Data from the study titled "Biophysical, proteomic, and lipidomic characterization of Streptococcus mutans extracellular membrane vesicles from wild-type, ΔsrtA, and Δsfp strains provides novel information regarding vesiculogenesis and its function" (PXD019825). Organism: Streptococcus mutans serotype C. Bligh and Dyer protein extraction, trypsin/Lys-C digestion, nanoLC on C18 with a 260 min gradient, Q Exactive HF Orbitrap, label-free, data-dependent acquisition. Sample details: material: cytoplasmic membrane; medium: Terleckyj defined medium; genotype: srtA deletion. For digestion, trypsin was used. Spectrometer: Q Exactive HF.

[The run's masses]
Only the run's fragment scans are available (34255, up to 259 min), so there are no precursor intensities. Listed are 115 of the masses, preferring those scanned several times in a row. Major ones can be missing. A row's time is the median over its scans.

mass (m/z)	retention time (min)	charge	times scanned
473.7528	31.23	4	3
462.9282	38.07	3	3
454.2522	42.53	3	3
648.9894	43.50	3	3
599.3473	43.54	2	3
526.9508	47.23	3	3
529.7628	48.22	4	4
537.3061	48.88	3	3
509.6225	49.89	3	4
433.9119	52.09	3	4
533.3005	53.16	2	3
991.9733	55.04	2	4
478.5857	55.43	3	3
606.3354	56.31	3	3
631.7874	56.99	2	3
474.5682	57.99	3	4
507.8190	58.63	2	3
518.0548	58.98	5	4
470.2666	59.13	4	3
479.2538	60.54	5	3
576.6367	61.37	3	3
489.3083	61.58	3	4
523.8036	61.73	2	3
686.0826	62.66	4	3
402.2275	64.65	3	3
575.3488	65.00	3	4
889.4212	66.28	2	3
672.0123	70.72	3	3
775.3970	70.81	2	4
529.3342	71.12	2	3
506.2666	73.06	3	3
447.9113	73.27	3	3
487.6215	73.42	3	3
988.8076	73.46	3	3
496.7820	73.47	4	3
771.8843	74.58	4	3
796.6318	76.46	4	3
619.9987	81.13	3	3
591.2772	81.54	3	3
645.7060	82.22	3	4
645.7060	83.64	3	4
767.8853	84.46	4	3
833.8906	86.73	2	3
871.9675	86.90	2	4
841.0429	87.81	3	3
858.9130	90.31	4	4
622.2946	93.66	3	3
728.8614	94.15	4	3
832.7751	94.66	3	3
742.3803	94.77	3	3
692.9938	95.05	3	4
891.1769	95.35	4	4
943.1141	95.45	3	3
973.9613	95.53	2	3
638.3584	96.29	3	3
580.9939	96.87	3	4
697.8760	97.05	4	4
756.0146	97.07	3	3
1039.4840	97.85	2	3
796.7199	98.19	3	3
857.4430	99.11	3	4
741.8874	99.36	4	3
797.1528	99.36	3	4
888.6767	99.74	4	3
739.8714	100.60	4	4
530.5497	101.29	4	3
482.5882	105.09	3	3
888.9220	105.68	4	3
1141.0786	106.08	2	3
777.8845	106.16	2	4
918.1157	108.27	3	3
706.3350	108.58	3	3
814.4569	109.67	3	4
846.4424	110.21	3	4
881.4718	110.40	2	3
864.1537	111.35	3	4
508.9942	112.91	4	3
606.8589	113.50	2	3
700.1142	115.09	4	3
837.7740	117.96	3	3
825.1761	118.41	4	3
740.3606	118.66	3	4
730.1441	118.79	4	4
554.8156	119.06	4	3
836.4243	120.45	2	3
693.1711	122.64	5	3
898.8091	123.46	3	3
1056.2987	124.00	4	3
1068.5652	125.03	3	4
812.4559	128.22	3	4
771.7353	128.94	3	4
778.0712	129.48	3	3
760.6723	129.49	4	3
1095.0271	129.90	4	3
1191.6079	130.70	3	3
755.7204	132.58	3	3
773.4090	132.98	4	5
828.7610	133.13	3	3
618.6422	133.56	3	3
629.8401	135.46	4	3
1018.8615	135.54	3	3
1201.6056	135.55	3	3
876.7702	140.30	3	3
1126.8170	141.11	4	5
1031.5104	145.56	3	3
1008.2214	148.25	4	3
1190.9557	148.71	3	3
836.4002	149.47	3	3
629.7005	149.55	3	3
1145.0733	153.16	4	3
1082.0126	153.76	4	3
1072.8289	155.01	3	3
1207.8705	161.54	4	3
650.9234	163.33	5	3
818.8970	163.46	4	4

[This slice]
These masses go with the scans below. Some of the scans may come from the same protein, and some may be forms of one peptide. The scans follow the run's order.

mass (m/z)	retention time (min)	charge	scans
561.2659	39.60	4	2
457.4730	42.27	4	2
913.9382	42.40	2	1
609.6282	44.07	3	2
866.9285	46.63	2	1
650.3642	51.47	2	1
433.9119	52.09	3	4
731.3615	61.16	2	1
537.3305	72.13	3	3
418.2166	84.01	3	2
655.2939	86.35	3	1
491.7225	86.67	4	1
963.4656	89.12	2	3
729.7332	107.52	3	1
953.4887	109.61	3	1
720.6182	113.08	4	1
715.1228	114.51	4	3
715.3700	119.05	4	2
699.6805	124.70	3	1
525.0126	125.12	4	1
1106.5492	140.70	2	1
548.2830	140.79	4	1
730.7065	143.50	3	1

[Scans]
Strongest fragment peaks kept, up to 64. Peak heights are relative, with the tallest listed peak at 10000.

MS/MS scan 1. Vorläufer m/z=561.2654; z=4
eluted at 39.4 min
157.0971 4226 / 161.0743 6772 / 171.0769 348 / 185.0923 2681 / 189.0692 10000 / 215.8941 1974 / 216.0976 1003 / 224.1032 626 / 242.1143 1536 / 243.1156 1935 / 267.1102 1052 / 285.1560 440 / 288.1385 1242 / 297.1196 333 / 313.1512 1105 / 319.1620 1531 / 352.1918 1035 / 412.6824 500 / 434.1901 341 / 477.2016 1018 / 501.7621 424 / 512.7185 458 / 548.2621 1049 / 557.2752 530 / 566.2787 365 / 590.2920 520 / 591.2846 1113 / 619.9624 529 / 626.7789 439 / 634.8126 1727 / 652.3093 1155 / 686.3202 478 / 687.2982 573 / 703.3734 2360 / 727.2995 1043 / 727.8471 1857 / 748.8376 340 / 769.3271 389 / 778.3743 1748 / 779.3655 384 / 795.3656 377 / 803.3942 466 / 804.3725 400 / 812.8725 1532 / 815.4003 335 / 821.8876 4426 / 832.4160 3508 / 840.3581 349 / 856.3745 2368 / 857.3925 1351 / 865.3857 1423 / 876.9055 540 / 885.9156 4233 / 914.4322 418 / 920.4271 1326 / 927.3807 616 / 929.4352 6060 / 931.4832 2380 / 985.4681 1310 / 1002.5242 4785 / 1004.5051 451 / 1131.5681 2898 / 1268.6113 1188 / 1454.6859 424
Rank 1: GMVPSGASTGEHEAVELRDGDK 99%
Ions assigned:
int(PS-CO): 157.0971
a2: 161.0743
int(PS): 185.0923
b2: 189.0692
int(SGA): 216.0976
int(PSG-H2O): 224.1032
int(PSG): 242.1143
int(EH): 267.1102
b3: 288.1385
int(PSGA): 313.1512
y3: 319.1620
y6 2+: 352.1918
y4: 434.1901
y9 2+: 501.7621
y15 3+: 548.2621
y10-H2O 2+: 557.2752
y10 2+: 566.2787
y5: 590.2920
y18 3+: 619.9624
y11 2+: 634.8126
y19 3+: 652.3093
y6: 703.3734
y13 2+: 727.8471
y14 2+: 778.3743
y15-H2O 2+: 812.8725
y7-NH3: 815.4003
y15 2+: 821.8876
y7: 832.4160
y17-H2O 2+: 876.9055
y17 2+: 885.9156
y18-H2O 2+: 920.4271
y18 2+: 929.4352
y8: 931.4832
y9: 1002.5242
y10: 1131.5681
y11: 1268.6113
y13: 1454.6859

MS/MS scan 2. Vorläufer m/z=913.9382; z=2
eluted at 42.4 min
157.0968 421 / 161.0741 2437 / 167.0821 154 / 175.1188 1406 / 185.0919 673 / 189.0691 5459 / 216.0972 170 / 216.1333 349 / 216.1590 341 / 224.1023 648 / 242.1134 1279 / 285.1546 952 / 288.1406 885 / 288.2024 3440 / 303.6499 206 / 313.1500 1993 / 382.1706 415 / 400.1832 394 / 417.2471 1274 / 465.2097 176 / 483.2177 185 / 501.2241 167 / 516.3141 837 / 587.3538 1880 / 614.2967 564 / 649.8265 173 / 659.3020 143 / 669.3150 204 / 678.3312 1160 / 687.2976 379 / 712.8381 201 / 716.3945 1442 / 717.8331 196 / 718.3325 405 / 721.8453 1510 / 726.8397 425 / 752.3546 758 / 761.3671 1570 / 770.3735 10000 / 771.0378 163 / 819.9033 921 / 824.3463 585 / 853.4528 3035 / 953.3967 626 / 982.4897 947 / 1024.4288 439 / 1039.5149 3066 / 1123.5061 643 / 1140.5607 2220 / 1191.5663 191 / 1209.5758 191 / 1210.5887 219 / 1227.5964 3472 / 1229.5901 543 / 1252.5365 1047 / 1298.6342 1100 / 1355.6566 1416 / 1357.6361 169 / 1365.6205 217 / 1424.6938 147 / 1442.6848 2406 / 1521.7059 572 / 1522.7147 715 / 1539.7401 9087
Against scan 1, the neutral mass is about 415.17 Da lighter. Shared peaks include scan 1's b2 and b3. Shifted by that mass: that scan's y5 to 175.1188 (y1 here), y6 to 288.2024 (y2 here), y7 to 417.2471 (y3 here), y8 to 516.3141 (y4 here), y9 to 587.3538 (y5 here).
Rank 1: GMVPSGASTGEHEAVELR 99%
Ions assigned:
int(PS-CO): 157.0968
a2: 161.0741
int(PS-H2O): 167.0821
y1: 175.1188
int(PS): 185.0919
b2: 189.0691
int(SGA): 216.0972
int(PSG-H2O): 224.1023
int(PSG): 242.1134
b3: 288.1406
y2: 288.2024
int(PSGA): 313.1500
int(PSGAS): 400.1832
y3: 417.2471
y4: 516.3141
y5: 587.3538
y11 2+: 614.2967
y12 2+: 649.8265
y13 2+: 678.3312
y14-H2O 2+: 712.8381
y6: 716.3945
y14 2+: 721.8453
y15-H2O 2+: 761.3671
y15 2+: 770.3735
y16 2+: 819.9033
y7: 853.4528
y8: 982.4897
y9: 1039.5149
y10: 1140.5607
y11-H2O: 1209.5758
y11-H2O isotope: 1210.5887
y11: 1227.5964
y12: 1298.6342
y13: 1355.6566
y14: 1442.6848
y15-NH3: 1522.7147
y15: 1539.7401

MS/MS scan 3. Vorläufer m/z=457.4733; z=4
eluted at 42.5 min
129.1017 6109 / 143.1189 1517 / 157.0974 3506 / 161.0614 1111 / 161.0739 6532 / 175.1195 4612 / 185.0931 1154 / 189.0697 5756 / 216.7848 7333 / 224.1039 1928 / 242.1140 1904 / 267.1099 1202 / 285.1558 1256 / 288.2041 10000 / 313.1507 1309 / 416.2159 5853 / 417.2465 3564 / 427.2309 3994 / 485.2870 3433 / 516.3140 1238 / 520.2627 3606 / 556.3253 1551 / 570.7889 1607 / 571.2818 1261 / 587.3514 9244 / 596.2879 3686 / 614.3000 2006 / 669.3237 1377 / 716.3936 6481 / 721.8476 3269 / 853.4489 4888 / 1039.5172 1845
The same neutral mass as scan 2, at another charge and at about the same time. The peaks in common include that scan's y3, y4, y5, y6, y7, y9, y11 2+ and y14 2+.
Rank 1: GMVPSGASTGEHEAVELR 99%
Ions assigned:
int(PS-CO): 157.0974
a2: 161.0739
y1: 175.1195
int(PS): 185.0931
b2: 189.0697
int(PSG-H2O): 224.1039
int(PSG): 242.1140
int(EH): 267.1099
y7 3+: 285.1558
y2: 288.2041
int(PSGA): 313.1507
y3: 417.2465
y7 2+: 427.2309
y4: 516.3140
y9 2+: 520.2627
y10 2+: 570.7889
y5: 587.3514
y11 2+: 614.3000
y13-H2O 2+: 669.3237
y6: 716.3936
y14 2+: 721.8476
y7: 853.4489
y9: 1039.5172

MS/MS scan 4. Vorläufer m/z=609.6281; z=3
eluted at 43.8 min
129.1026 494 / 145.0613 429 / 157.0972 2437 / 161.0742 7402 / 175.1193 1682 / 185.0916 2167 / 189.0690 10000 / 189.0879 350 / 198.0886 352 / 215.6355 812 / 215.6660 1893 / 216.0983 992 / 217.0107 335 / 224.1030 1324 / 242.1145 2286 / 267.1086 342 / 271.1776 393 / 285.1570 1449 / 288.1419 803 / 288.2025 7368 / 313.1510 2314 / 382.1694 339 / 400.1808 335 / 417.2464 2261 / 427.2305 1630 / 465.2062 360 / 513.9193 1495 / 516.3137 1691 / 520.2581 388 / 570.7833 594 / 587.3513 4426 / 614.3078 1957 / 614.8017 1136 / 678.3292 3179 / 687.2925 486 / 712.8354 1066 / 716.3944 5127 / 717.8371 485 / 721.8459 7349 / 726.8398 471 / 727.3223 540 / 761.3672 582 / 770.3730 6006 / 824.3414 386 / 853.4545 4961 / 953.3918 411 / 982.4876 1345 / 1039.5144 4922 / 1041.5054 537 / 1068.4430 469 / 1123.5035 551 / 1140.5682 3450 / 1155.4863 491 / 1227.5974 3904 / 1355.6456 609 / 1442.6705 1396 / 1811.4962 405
Same neutral mass as scan 2, in a different charge state. Recurring here: that scan's y10, y11, y11 2+, y13, y13 2+, y14, y14 2+ and y15 2+.
Rank 1: GMVPSGASTGEHEAVELR 99%
Ions assigned:
int(SG): 145.0613
int(PS-CO): 157.0972
a2: 161.0742
y1: 175.1193
int(PS): 185.0916
b2: 189.0690
int(ST): 189.0879
int(SGA-H2O): 198.0886
int(SGA): 216.0983
int(PSG-H2O): 224.1030
int(PSG): 242.1145
int(EH): 267.1086
y2-NH3: 271.1776
b3: 288.1419
y2: 288.2025
int(PSGA): 313.1510
int(PSGAS): 400.1808
y3: 417.2464
y7 2+: 427.2305
y15 3+: 513.9193
y4: 516.3137
y9 2+: 520.2581
y10 2+: 570.7833
y5: 587.3513
y11 2+: 614.3078
y13 2+: 678.3292
y14-H2O 2+: 712.8354
y6: 716.3944
y14 2+: 721.8459
y15-H2O 2+: 761.3672
y15 2+: 770.3730
y7: 853.4545
y8: 982.4876
y9: 1039.5144
y10: 1140.5682
y11: 1227.5974
y13: 1355.6456
y14: 1442.6705

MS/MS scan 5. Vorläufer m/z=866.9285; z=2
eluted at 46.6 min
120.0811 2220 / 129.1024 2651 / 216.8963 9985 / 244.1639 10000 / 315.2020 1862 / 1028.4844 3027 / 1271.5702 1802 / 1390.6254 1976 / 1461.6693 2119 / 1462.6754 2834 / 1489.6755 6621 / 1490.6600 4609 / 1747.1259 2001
Rank 1: ERGLETAVGDEGGFAPK 90%
Ions assigned:
imm. F: 120.0811
y1-H2O: 129.1024
y2: 244.1639
y3: 315.2020
b10: 1028.4844
b13: 1271.5702
b15: 1489.6755

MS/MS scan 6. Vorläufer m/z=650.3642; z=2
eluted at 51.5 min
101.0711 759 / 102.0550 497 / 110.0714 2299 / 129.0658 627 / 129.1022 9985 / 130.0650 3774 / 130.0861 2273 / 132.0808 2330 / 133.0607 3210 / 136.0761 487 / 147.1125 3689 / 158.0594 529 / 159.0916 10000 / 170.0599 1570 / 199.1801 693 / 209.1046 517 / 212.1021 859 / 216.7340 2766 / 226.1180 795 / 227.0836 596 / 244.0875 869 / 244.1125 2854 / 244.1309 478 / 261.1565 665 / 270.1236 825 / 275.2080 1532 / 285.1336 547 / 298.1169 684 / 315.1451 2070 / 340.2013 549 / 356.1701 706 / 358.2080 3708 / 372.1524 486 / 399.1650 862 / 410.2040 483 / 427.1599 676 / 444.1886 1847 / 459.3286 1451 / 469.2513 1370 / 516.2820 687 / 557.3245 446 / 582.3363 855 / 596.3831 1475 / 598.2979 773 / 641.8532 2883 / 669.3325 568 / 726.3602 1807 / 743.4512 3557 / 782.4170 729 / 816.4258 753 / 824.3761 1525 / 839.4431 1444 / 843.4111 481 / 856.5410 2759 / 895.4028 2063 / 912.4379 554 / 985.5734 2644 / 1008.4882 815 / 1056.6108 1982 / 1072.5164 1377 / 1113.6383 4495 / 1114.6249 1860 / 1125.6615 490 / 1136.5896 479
Rank 1: WGAEIFHALKK 99%
Ions assigned:
int(GA-CO): 101.0711
imm. E: 102.0550
imm. H: 110.0714
int(GA): 129.0658
y1-H2O: 129.1022
y1-NH3: 130.0861
y1: 147.1125
imm. W: 159.0916
int(HA): 209.1046
b2: 244.1125
y2: 275.2080
int(FH): 285.1336
b3: 315.1451
int(FHA): 356.1701
b4: 444.1886
y4: 459.3286
y10 2+: 557.3245
y5: 596.3831
prec-NH3 2+: 641.8532
y6: 743.4512
y7: 856.5410
b8: 912.4379
y8: 985.5734
y9: 1056.6108
y10: 1113.6383
b10-NH3: 1136.5896

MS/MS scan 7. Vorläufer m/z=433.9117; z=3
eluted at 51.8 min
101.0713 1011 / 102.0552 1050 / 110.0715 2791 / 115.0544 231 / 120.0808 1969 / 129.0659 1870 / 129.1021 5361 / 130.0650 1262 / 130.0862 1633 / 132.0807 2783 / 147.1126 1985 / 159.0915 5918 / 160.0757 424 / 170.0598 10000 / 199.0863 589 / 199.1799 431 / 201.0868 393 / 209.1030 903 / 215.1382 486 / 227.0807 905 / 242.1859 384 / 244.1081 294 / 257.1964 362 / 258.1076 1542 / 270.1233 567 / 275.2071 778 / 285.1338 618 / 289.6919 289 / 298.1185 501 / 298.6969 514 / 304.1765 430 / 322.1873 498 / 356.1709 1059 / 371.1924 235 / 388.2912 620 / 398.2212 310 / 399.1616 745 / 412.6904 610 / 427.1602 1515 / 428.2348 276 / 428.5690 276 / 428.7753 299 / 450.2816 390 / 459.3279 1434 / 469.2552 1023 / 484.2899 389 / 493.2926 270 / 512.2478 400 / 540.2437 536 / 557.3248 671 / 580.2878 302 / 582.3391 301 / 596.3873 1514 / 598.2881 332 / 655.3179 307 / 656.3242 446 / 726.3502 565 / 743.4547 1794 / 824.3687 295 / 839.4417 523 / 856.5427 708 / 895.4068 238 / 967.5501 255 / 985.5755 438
The same neutral mass as scan 6, at another charge and at about the same time. The peaks in common include scan 6's y1, y2, y4, y5, y6, y7, y8 and y10 2+.
Rank 1: WGAEIFHALKK 99%
Ions assigned:
imm. E: 102.0552
imm. H: 110.0715
imm. F: 120.0808
y1-H2O: 129.1021
y1-NH3: 130.0862
y1: 147.1126
imm. W: 159.0915
b2: 244.1081
y2-H2O: 257.1964
int(GAE): 258.1076
y2: 275.2071
y5 2+: 298.6969
int(HAL): 322.1873
int(FHA): 356.1709
int(GAEI): 371.1924
y3: 388.2912
int(IFH): 398.2212
prec-NH3 3+: 428.2348
prec-NH3 3+ isotope: 428.5690
y7 2+: 428.7753
int(HALK): 450.2816
y4: 459.3279
int(IFHA): 469.2552
y8-H2O 2+: 484.2899
y8 2+: 493.2926
y10 2+: 557.3248
y5: 596.3873
y6: 743.4547
y7: 856.5427
y8: 985.5755

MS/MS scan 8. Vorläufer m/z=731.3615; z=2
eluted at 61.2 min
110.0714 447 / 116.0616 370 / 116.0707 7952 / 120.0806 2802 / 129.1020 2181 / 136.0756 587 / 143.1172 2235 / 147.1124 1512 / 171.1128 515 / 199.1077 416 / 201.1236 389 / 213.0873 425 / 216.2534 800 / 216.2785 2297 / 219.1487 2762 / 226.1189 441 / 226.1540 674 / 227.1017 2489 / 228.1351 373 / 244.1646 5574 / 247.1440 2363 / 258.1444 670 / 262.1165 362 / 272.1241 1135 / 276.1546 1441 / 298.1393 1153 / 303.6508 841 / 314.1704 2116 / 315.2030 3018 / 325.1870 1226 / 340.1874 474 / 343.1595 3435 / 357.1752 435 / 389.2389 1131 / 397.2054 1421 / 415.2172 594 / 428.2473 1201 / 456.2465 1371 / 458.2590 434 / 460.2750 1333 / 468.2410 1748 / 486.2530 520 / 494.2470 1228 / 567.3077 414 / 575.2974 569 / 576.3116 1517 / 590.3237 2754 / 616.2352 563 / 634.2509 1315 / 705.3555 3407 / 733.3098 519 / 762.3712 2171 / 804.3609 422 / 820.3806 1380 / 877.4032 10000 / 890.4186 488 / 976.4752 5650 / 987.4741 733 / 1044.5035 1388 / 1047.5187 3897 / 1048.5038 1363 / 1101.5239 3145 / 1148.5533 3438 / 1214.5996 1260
Rank 1: GLE(me)TAVGDEGGFAPK 90%
Ions assigned:
imm. F: 120.0806
y1-H2O: 129.1020
a2: 143.1172
y1: 147.1124
b2: 171.1128
y2-H2O: 226.1540
int(AVG): 228.1351
y2: 244.1646
int(GGF): 262.1165
int(VGD): 272.1241
b3: 314.1704
y3: 315.2030
int(AVGD): 343.1595
b4-H2O: 397.2054
b4: 415.2172
a5: 458.2590
b5-H2O: 468.2410
b5: 486.2530
b6-H2O: 567.3077
y6: 576.3116
y7: 705.3555
y8: 820.3806
y9: 877.4032
y10: 976.4752
y11: 1047.5187
y12: 1148.5533

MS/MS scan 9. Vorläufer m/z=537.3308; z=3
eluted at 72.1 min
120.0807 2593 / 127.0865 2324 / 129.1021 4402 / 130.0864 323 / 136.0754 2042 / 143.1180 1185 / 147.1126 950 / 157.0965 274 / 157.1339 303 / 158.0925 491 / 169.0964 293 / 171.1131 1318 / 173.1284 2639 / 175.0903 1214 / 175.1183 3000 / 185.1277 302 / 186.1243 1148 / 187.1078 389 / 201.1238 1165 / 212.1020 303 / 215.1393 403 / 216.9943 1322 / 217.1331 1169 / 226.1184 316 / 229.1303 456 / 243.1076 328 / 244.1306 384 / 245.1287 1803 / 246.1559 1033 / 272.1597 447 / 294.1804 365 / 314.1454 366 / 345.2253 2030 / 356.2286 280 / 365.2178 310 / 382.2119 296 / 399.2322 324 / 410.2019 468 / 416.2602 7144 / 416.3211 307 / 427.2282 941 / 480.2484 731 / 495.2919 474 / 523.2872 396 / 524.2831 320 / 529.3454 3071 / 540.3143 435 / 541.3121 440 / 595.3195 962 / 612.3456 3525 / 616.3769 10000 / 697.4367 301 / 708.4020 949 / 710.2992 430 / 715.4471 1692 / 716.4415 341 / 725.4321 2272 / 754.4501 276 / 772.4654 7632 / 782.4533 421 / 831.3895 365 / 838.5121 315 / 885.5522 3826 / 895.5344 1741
Rank 1: GKLGANAILGVSIAVAR 98%
Ions assigned:
int(GV-CO): 129.1021
int(LG-CO): 143.1180
int(GV): 157.0965
int(AI-CO): 157.1339
y1-NH3: 158.0925
b2-NH3: 169.0964
int(LG): 171.1131
int(SI-CO): 173.1284
y1: 175.1183
int(AI): 185.1277
b2: 186.1243
int(VS): 187.1078
int(SI): 201.1238
int(GVS-H2O): 226.1184
y2-NH3: 229.1303
int(GAN): 243.1076
int(GVS): 244.1306
y2: 246.1559
int(SIA): 272.1597
int(GANA): 314.1454
y3: 345.2253
b4: 356.2286
y4-NH3: 399.2322
y4: 416.2602
b6-NH3: 524.2831
y5: 529.3454
b6: 541.3121
b7-NH3: 595.3195
b7: 612.3456
y6: 616.3769
y7-H2O: 697.4367
b8-NH3: 708.4020
y7: 715.4471
b8: 725.4321
y8-H2O: 754.4501
y8: 772.4654
b9: 838.5121
y9: 885.5522
b10: 895.5344

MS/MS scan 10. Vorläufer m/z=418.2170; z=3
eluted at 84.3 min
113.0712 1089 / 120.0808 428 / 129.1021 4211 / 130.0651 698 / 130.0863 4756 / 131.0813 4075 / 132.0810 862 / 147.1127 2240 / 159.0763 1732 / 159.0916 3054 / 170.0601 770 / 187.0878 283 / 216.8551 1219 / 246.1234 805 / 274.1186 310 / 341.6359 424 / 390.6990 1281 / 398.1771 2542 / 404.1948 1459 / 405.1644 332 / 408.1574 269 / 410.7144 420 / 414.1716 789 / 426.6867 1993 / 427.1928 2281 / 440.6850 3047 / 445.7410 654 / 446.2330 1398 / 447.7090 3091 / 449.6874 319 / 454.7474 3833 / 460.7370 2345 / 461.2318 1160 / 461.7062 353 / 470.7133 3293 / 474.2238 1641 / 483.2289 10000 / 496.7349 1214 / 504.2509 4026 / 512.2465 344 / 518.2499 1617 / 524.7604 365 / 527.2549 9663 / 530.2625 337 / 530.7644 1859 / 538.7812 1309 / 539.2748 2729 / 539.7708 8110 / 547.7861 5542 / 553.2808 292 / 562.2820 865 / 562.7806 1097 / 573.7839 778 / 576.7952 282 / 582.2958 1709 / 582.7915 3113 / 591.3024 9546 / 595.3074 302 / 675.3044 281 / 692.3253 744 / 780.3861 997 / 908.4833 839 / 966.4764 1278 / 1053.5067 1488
Rank 1: FNKELDM(ox)ALR 35%
Ions assigned:
imm. F: 120.0808
b7 2+: 447.7090
b8-H2O 2+: 474.2238
b8 2+: 483.2289
b9-H2O 2+: 530.7644
b9 2+: 539.7708
y9 2+: 553.2808

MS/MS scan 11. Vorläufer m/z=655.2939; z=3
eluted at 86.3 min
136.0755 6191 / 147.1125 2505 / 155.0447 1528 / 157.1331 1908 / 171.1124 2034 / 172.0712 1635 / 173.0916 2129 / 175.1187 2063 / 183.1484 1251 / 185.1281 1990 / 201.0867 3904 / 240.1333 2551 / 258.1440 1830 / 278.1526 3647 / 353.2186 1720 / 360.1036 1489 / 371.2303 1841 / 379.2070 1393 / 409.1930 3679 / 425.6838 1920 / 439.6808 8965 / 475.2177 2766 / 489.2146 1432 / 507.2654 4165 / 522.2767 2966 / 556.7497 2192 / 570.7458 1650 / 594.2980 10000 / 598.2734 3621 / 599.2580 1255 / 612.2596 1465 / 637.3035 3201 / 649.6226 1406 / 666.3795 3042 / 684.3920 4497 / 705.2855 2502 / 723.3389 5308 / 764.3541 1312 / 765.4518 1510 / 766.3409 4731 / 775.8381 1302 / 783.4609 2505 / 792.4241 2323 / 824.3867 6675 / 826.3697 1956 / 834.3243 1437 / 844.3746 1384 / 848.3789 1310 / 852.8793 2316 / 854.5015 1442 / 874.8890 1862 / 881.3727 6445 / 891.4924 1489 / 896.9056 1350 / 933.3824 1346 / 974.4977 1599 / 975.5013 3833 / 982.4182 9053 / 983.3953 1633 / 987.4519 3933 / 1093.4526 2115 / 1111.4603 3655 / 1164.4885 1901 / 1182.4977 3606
Rank 1: GNPTLEVEVYTESGAFGR + a calcium ion in place of two protons (+37.947 Da) (site open) 90%
Ions assigned:
imm. Y: 136.0755
b2-NH3: 155.0447
b2: 172.0712
y1: 175.1187
y3: 379.2070
y5: 507.2654
y6: 594.2980
y16 3+: 598.2734
prec-NH3 3+: 649.6226
y7: 723.3389
y8: 824.3867
y15 2+: 848.3789
y16 2+: 896.9056
y9: 987.4519

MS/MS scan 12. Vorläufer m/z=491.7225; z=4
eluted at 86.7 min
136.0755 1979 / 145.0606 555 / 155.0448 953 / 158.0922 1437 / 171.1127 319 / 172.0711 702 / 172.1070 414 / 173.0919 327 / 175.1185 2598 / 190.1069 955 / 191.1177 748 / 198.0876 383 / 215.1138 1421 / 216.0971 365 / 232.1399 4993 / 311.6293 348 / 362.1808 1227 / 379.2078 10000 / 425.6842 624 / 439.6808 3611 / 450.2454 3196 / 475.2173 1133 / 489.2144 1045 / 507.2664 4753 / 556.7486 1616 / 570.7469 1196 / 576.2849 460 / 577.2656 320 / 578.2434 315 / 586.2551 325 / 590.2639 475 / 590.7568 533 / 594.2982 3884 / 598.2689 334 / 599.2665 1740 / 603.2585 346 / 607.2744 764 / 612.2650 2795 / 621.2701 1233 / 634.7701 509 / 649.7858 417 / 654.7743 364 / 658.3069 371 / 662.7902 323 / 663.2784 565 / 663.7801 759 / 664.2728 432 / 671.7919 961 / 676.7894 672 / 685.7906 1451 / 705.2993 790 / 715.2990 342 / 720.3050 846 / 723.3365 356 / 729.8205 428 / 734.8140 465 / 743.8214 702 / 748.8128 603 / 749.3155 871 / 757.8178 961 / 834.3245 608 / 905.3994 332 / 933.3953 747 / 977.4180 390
The same neutral mass as scan 11, in a different charge state and at about the same time. A modification may sit on another residue here, which would move the fragments between the two sites. The peaks in common include that scan's b2, y1, y3, y5, y6 and y7.
Rank 1: GNPTLEVEVYTESGAFGR + a calcium ion in place of two protons (+37.947 Da) (site open) 90%
Ions assigned:
imm. Y: 136.0755
int(SG): 145.0606
b2-NH3: 155.0448
y1-NH3: 158.0922
b2: 172.0711
y1: 175.1185
y3 2+: 190.1069
int(SGA-H2O): 198.0876
y2-NH3: 215.1138
int(SGA): 216.0971
y2: 232.1399
y3: 379.2078
y4: 450.2454
y5: 507.2664
y6-H2O: 576.2849
y6-NH3: 577.2656
y6: 594.2982
y7: 723.3365
b7: 749.3155
b9: 977.4180

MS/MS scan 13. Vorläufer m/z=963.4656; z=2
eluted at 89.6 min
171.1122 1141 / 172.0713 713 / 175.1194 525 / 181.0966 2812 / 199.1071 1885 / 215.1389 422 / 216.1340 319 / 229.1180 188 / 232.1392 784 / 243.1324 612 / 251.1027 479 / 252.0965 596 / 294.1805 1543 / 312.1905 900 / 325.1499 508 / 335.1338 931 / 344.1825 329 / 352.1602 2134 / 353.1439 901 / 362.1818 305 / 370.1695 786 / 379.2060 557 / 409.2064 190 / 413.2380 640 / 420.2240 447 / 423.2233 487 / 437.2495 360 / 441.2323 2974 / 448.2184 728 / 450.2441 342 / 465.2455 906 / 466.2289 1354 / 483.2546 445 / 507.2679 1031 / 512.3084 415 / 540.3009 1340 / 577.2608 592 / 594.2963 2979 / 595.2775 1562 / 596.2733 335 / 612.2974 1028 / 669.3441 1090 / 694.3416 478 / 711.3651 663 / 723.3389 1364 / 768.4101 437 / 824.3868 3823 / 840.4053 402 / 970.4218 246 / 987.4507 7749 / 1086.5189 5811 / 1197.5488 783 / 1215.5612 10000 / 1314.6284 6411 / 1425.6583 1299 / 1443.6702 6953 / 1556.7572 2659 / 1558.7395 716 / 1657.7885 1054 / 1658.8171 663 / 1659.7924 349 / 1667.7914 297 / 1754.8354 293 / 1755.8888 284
Against scan 11, this peptide measures about 37.94 Da lighter. Shared peaks include that scan's b2, y1, y3, y5, y6, y7, y8 and y9.
Rank 1: GNPTLEVEVYTESGAFGR 99%
Ions assigned:
int(PT-CO): 171.1122
b2: 172.0713
y1: 175.1194
int(PT-H2O): 181.0966
int(PT): 199.1071
int(TL): 215.1389
int(EV): 229.1180
y2: 232.1392
int(LE): 243.1324
b3-NH3: 252.0965
int(PTL-H2O): 294.1805
int(PTL): 312.1905
int(TLE): 344.1825
b4-H2O: 352.1602
b4-NH3: 353.1439
y3-NH3: 362.1818
b4: 370.1695
y3: 379.2060
int(PTLE): 441.2323
y4: 450.2441
b5-H2O: 465.2455
b5-NH3: 466.2289
b5: 483.2546
y5: 507.2679
int(PTLEV): 540.3009
y6: 594.2963
b6: 612.2974
int(PTLEVE): 669.3441
b7-NH3: 694.3416
b7: 711.3651
y7: 723.3389
y8: 824.3868
b8: 840.4053
y9-NH3: 970.4218
y9: 987.4507
y10: 1086.5189
y11-H2O: 1197.5488
y11: 1215.5612
y12: 1314.6284
y13-H2O: 1425.6583
y13: 1443.6702
y14: 1556.7572
y15: 1657.7885

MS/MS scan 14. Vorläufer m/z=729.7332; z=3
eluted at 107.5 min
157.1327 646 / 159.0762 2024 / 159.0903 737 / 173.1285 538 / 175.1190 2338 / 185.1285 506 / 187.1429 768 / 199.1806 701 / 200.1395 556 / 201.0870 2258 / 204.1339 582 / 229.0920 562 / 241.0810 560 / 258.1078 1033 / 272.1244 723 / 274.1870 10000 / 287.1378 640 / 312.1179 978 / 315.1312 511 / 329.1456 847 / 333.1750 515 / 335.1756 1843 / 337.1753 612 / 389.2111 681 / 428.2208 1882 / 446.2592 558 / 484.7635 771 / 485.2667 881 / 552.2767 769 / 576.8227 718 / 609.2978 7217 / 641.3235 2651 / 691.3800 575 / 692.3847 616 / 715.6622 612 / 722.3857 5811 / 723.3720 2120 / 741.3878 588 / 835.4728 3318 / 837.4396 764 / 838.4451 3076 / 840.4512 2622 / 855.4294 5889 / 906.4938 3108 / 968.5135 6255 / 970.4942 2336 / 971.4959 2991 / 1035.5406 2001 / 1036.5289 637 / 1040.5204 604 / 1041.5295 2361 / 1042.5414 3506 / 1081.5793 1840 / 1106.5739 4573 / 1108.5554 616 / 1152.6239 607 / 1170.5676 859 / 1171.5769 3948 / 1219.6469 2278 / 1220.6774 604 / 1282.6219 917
Rank 1: KAVDNVNNIIAEALIGYDVR 99%
Ions assigned:
int(IA-CO): 157.1327
y1: 175.1190
int(IA): 185.1285
b2: 200.1395
int(AE): 201.0870
int(NN): 229.0920
int(AEA): 272.1244
y2: 274.1870
int(VDN): 329.1456
y3: 389.2111
b8 2+: 428.2208
b9 2+: 484.7635
b9 2+ isotope: 485.2667
y4: 552.2767
b11 2+: 576.8227
y5: 609.2978
y6: 722.3857
b7-H2O: 723.3720
b7: 741.3878
y7: 835.4728
b8: 855.4294
y8: 906.4938
b9: 968.5135
y9: 1035.5406
b10: 1081.5793
y10: 1106.5739
b11: 1152.6239
y11: 1219.6469

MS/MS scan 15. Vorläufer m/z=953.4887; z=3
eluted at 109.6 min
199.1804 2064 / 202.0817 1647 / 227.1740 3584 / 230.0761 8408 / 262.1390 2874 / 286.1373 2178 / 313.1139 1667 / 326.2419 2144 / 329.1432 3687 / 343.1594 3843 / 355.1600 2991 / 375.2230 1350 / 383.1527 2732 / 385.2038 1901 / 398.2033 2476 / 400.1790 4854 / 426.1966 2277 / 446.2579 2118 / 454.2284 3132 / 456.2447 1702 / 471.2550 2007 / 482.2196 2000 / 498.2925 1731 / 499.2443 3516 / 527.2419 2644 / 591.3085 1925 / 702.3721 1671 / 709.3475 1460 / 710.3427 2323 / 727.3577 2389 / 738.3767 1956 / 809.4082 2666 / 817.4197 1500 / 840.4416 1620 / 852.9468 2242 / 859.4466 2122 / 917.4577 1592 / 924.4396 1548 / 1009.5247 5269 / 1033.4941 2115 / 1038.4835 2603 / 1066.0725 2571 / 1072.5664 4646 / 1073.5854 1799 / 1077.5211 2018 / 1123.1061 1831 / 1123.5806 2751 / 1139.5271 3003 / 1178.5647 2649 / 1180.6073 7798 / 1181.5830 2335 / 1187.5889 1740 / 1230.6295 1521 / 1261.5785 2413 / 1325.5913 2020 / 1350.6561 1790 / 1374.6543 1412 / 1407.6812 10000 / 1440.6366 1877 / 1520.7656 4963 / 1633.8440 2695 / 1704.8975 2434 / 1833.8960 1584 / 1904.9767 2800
Rank 1: AVDNVNN(deam)IIAEALIGYDVRDQQAIDK 90%; alternatively AVDNVN(deam)NIIAEALIGYDVRDQQAIDK 10%
These differ only in where the modification sits.
Ions assigned (top candidate):
int(II-CO): 199.1804
int(DN-CO): 202.0817
int(II): 227.1740
int(DN): 230.0761
y2: 262.1390
b3: 286.1373
int(VDN): 329.1432
int(NN(deam)I): 343.1594
y3: 375.2230
b4-NH3: 383.1527
int(IAEA): 385.2038
b4: 400.1790
y4: 446.2579
int(NN(deam)II): 456.2447
a5: 471.2550
b5-NH3: 482.2196
b5: 499.2443
y6: 702.3721
y14 2+: 817.4197
y15 2+: 852.9468
y16 2+: 917.4577
y18 2+: 1009.5247
y19 2+: 1066.0725
y9: 1072.5664
y20 2+: 1123.5806
y21 2+: 1180.6073
y10: 1187.5889
y11: 1350.6561
y12: 1407.6812
y13: 1520.7656
y14: 1633.8440
y15: 1704.8975
y16: 1833.8960
y17: 1904.9767

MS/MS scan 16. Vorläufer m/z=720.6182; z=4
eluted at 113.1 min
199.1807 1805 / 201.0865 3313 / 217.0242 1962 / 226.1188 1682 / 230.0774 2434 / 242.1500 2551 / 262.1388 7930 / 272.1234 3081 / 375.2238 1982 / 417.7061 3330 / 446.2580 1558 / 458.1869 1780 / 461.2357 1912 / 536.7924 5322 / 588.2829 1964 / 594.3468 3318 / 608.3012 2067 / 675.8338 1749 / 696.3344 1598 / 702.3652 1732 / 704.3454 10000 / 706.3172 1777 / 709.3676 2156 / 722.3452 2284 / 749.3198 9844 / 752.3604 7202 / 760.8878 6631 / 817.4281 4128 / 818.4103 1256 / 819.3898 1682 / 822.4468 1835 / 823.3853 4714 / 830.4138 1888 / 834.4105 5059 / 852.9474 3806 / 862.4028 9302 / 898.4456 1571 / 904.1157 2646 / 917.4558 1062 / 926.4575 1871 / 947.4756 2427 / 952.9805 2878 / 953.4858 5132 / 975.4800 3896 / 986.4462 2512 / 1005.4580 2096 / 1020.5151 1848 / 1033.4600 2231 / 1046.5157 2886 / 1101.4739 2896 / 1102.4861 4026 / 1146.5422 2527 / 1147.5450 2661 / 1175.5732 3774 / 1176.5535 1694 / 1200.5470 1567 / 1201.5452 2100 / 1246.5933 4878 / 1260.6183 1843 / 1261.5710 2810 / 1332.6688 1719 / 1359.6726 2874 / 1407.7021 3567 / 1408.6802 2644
Compared with scan 15, this peptide measures about 21.00 Da heavier. Shared peaks include scan 15's y2, y3, y4, y6, y12, y14 2+, y15 2+ and y16 2+.
Rank 1: AVDNVNNIIAEALIGYDVRDQQAIDK plus a sodium ion in place of a proton (+21.982 Da), site not determined 90%
Ions assigned:
int(AE): 201.0865
y2: 262.1388
int(AEA): 272.1234
y3: 375.2238
y4: 446.2580
y9 2+: 536.7924
y11 2+: 675.8338
y6: 702.3652
y12 2+: 704.3454
b7: 749.3198
y13 2+: 760.8878
y14 2+: 817.4281
a8: 834.4105
y15 2+: 852.9474
b8: 862.4028
y16 2+: 917.4558
y17 2+: 952.9805
y17 2+ isotope: 953.4858
b9: 975.4800
b10: 1046.5157
b11: 1175.5732
b12: 1246.5933
y11-H2O: 1332.6688
b13: 1359.6726
y12: 1407.7021

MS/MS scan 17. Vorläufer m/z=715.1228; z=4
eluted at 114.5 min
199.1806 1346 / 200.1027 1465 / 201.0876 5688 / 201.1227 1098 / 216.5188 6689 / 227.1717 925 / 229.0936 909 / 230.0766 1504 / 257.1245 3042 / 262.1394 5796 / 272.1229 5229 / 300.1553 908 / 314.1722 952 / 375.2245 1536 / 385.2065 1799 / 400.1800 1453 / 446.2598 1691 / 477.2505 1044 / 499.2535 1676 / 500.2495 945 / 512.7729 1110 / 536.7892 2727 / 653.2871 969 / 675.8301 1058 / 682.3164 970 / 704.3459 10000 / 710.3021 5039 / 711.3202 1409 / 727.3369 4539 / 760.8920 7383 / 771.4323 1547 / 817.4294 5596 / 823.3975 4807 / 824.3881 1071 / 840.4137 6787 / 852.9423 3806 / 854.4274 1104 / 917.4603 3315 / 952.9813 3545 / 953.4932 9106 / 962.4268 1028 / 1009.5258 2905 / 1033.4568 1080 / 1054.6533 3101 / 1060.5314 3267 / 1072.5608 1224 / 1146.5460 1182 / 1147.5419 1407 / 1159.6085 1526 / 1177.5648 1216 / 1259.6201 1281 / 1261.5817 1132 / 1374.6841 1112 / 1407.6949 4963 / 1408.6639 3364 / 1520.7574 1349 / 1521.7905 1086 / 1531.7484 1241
Against scan 15, this peptide measures about 0.98 Da lighter. Shared peaks include scan 15's y4, y9, y12, y13, y14 2+, y15 2+, y16 2+ and y18 2+.
Rank 1: AVDNVNNIIAEALIGYDVRDQQAIDK 99%
Ions assigned:
int(QA): 200.1027
int(AE): 201.0876
int(NN): 229.0936
int(DN): 230.0766
int(QQ): 257.1245
y2: 262.1394
int(AEA): 272.1229
int(AID): 300.1553
int(IAE): 314.1722
y3: 375.2245
int(IAEA): 385.2065
b4: 400.1800
y4: 446.2598
b5: 499.2535
y9 2+: 536.7892
y11 2+: 675.8301
y12 2+: 704.3459
b7-NH3: 710.3021
b7: 727.3369
y13 2+: 760.8920
y14 2+: 817.4294
b8-NH3: 823.3975
b8: 840.4137
y15 2+: 852.9423
y16 2+: 917.4603
y17 2+: 952.9813
b9: 953.4932
y18 2+: 1009.5258
y9: 1072.5608
y12: 1407.6949
y13: 1520.7574

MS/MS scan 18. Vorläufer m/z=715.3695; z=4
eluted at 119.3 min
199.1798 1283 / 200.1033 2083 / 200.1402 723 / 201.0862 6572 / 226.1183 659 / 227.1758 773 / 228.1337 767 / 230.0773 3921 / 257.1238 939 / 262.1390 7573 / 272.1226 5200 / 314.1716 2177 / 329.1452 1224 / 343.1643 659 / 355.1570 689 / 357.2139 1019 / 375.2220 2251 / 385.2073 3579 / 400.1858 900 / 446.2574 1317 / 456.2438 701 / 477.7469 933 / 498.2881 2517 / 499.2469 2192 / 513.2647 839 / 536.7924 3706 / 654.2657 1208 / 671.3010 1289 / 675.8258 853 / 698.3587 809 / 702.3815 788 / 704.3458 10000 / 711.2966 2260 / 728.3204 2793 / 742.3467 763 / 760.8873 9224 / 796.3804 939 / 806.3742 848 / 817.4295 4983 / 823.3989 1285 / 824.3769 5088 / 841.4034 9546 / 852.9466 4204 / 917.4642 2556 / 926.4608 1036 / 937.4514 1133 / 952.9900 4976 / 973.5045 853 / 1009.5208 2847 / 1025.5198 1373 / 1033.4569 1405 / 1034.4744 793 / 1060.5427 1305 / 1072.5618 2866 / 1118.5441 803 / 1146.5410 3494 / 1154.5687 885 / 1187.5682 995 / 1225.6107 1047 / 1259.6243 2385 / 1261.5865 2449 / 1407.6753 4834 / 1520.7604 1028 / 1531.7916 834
Same neutral mass as scan 15, in a different charge state, but 10 min later. A modification may sit on another residue here, which would move the fragments between the two sites. The peaks in common include scan 15's y6, y9, y12, y13, y14 2+, y15 2+, y16 2+ and y18 2+.
Rank 1: AVDNVN(deam)NIIAEALIGYDVRDQQAIDK 50%; alternatively AVDNVNN(deam)IIAEALIGYDVRDQQAIDK 45%
These differ only in where the modification sits.
Ions assigned (top candidate):
int(II-CO): 199.1798
int(QA): 200.1033
int(NI-CO): 200.1402
int(AE): 201.0862
int(II): 227.1758
int(NI): 228.1337
int(DN): 230.0773
int(QQ): 257.1238
y2: 262.1390
int(AEA): 272.1226
int(IAE): 314.1716
int(VDN): 329.1452
y3-H2O: 357.2139
y3: 375.2220
int(IAEA): 385.2073
b4: 400.1858
y4: 446.2574
int(N(deam)NII): 456.2438
b5: 499.2469
y9 2+: 536.7924
y11 2+: 675.8258
y6: 702.3815
y12 2+: 704.3458
b7-NH3: 711.2966
b7: 728.3204
y13 2+: 760.8873
y14 2+: 817.4295
b8-H2O: 823.3989
b8-NH3: 824.3769
b8: 841.4034
y15 2+: 852.9466
y16 2+: 917.4642
b9-NH3: 937.4514
y17 2+: 952.9900
y8: 973.5045
y18 2+: 1009.5208
b10: 1025.5198
y9: 1072.5618
b11: 1154.5687
b12: 1225.6107
y12: 1407.6753
y13: 1520.7604

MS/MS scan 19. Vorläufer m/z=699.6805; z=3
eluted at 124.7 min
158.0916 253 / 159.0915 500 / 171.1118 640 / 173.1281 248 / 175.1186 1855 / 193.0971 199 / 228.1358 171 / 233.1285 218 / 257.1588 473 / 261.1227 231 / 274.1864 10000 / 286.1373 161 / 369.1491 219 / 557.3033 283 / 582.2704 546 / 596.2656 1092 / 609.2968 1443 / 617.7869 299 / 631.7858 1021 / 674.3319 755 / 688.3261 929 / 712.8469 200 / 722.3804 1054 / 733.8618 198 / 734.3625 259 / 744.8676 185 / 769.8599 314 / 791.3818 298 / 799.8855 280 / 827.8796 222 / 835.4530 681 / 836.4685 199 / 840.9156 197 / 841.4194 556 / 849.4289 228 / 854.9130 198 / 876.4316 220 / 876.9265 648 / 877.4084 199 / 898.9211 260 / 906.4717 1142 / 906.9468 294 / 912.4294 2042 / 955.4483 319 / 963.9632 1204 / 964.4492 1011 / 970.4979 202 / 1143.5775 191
Relative to scan 14, this peptide measures about 90.16 Da lighter. The peaks in common include that scan's y1, y2, y5 and y6.
Rank 1: AVDNVNNIIAEALIGYDVR with a calcium ion in place of two protons (+37.947 Da) (unlocalised) 90%
Ions assigned:
y1-NH3: 158.0916
b2: 171.1118
y1: 175.1186
y2-NH3: 257.1588
y2: 274.1864
b3: 286.1373
b6-NH3: 596.2656
y5: 609.2968
y6: 722.3804
y13-H2O 2+: 733.8618
y13-NH3 2+: 734.3625
y14-NH3 2+: 791.3818
y14 2+: 799.8855
y7: 835.4530
y15-NH3 2+: 840.9156
y15 2+: 849.4289
y17-NH3 2+: 955.4483
y17 2+: 963.9632

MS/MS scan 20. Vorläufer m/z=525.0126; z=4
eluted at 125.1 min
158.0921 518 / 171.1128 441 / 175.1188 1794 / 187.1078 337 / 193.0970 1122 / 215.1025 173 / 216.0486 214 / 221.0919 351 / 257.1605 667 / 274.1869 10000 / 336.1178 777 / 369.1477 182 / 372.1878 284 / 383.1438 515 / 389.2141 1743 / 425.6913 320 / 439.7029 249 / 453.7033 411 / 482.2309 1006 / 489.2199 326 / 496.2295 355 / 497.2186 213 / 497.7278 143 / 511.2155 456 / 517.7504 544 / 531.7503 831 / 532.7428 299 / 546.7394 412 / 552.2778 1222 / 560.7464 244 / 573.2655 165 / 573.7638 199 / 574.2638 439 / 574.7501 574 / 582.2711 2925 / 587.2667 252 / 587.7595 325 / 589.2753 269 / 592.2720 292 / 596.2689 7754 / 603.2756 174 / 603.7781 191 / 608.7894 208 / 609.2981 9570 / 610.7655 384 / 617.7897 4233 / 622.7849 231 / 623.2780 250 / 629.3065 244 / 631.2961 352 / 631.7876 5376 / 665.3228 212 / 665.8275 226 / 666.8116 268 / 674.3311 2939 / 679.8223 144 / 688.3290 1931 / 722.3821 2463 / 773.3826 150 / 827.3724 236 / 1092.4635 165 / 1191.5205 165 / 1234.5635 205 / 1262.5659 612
The same neutral mass as scan 19, at another charge and at about the same time. A modification may sit on another residue here, which would move the fragments between the two sites. The peaks in common include scan 19's b2, y1, y2, y5 and y6.
Rank 1: AVDNVNNIIAEALIGYDVR plus a calcium ion in place of two protons (+37.947 Da), site not determined 90%
Ions assigned:
y1-NH3: 158.0921
b2: 171.1128
y1: 175.1188
int(DV-CO): 187.1078
int(GY-CO): 193.0970
int(DV): 215.1025
int(GY): 221.0919
y2-NH3: 257.1605
y2: 274.1869
int(GYD): 336.1178
y3-NH3: 372.1878
y3: 389.2141
y4: 552.2778
y5-NH3: 592.2720
y5: 609.2981
y6: 722.3821
b11: 1191.5205
b12: 1262.5659

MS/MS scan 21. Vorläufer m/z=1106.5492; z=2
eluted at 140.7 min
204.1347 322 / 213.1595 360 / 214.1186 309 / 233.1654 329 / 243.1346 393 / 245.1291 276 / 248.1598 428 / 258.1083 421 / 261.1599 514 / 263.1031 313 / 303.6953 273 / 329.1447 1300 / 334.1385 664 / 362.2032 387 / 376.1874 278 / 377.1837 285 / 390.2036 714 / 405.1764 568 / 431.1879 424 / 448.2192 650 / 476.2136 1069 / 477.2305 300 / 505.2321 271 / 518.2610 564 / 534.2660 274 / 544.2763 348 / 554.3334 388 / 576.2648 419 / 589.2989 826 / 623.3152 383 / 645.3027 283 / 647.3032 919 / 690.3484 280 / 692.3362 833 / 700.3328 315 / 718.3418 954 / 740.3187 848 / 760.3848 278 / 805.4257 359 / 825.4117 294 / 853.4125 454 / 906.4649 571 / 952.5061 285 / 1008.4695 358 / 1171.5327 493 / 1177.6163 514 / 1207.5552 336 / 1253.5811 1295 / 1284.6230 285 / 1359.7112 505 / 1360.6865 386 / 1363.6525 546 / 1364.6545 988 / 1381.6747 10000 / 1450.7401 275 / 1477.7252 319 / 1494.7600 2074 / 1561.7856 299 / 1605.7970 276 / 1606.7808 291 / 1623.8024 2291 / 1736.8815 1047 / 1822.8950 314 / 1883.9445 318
Rank 1: unidentified

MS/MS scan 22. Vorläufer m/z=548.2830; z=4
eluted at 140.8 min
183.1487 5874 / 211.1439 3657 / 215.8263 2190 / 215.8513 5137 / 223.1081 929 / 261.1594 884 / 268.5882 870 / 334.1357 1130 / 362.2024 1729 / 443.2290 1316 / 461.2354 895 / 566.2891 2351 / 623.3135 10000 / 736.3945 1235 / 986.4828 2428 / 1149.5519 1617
Rank 1: AAADFLEIPLYSYLGGFNTK 90%
Ions assigned:
int(IP-CO): 183.1487
int(IP): 211.1439
int(FL): 261.1594
int(ADF): 334.1357
y3: 362.2024
int(PLYS): 461.2354
y5: 566.2891
y6: 623.3135
y7: 736.3945
y9: 986.4828
y10: 1149.5519

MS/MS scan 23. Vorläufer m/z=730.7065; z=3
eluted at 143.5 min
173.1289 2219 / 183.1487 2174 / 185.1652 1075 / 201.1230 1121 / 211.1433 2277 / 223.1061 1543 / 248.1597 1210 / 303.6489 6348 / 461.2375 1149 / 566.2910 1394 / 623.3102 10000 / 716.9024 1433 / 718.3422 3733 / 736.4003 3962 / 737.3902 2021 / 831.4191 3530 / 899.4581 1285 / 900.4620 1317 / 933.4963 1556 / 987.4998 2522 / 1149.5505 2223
The same neutral mass as scan 22, at another charge, but 3 min later. Shared peaks include scan 22's y5, y6, y7 and y10.
Rank 1: AAADFLEIPLYSYLGGFNTK 90%
Ions assigned:
int(IP-CO): 183.1487
int(IP): 211.1433
y2: 248.1597
y6-NH3 2+: 303.6489
int(PLYS): 461.2375
y5: 566.2910
y6: 623.3102
b7: 718.3422
y7: 736.4003
b8: 831.4191
y8: 899.4581
y8 isotope: 900.4620
y10: 1149.5505

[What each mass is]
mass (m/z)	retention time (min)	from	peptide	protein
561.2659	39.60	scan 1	GMVPSGASTGEHEAVELRDGDK	eno
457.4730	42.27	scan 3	GMVPSGASTGEHEAVELR	eno
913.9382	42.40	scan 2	GMVPSGASTGEHEAVELR	eno
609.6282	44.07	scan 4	GMVPSGASTGEHEAVELR	eno
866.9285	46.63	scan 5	ERGLETAVGDEGGFAPK	eno
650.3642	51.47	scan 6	WGAEIFHALKK	eno
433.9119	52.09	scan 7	WGAEIFHALKK	eno
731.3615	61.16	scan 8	GLE(me)TAVGDEGGFAPK	eno
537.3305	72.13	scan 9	GKLGANAILGVSIAVAR	eno
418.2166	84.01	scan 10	FNKELDM(ox)ALR (only a guess)	SseB family protein (A0AAX1K266), if the peptide is right
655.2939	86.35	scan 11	GNPTLEVEVYTESGAFGR with a calcium ion in place of two protons (+37.947 Da) (unlocalised)	eno
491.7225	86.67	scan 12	GNPTLEVEVYTESGAFGR plus a calcium ion in place of two protons (+37.947 Da), site not determined	eno
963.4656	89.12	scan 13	GNPTLEVEVYTESGAFGR	eno
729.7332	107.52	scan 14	KAVDNVNNIIAEALIGYDVR	eno
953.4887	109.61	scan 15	AVDNVNN(deam)IIAEALIGYDVRDQQAIDK (site uncertain)	eno
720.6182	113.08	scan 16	AVDNVNNIIAEALIGYDVRDQQAIDK and a sodium ion in place of a proton (+21.982 Da), position not fixed by the fragments	eno
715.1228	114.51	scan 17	AVDNVNNIIAEALIGYDVRDQQAIDK	eno
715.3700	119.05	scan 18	AVDNVN(deam)NIIAEALIGYDVRDQQAIDK (site uncertain)	eno
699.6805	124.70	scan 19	AVDNVNNIIAEALIGYDVR plus a calcium ion in place of two protons (+37.947 Da), site not determined	eno
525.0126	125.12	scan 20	AVDNVNNIIAEALIGYDVR and a calcium ion in place of two protons (+37.947 Da), position not fixed by the fragments	eno
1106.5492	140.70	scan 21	not assigned	-
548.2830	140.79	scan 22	AAADFLEIPLYSYLGGFNTK	eno
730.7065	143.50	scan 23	AAADFLEIPLYSYLGGFNTK	eno

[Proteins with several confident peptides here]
- Scans 1, 2, 3, 4, 5, 6, 7, 8, 9, 11, 12, 13, 14, 15, 16, 17, 18, 19, 20, 22 and 23: 11 peptides of Enolase (eno, Q8DTS9). These scans cover residues 17-56, 66-92, 104-140, 181-191 and 195-211 of its 432 residues.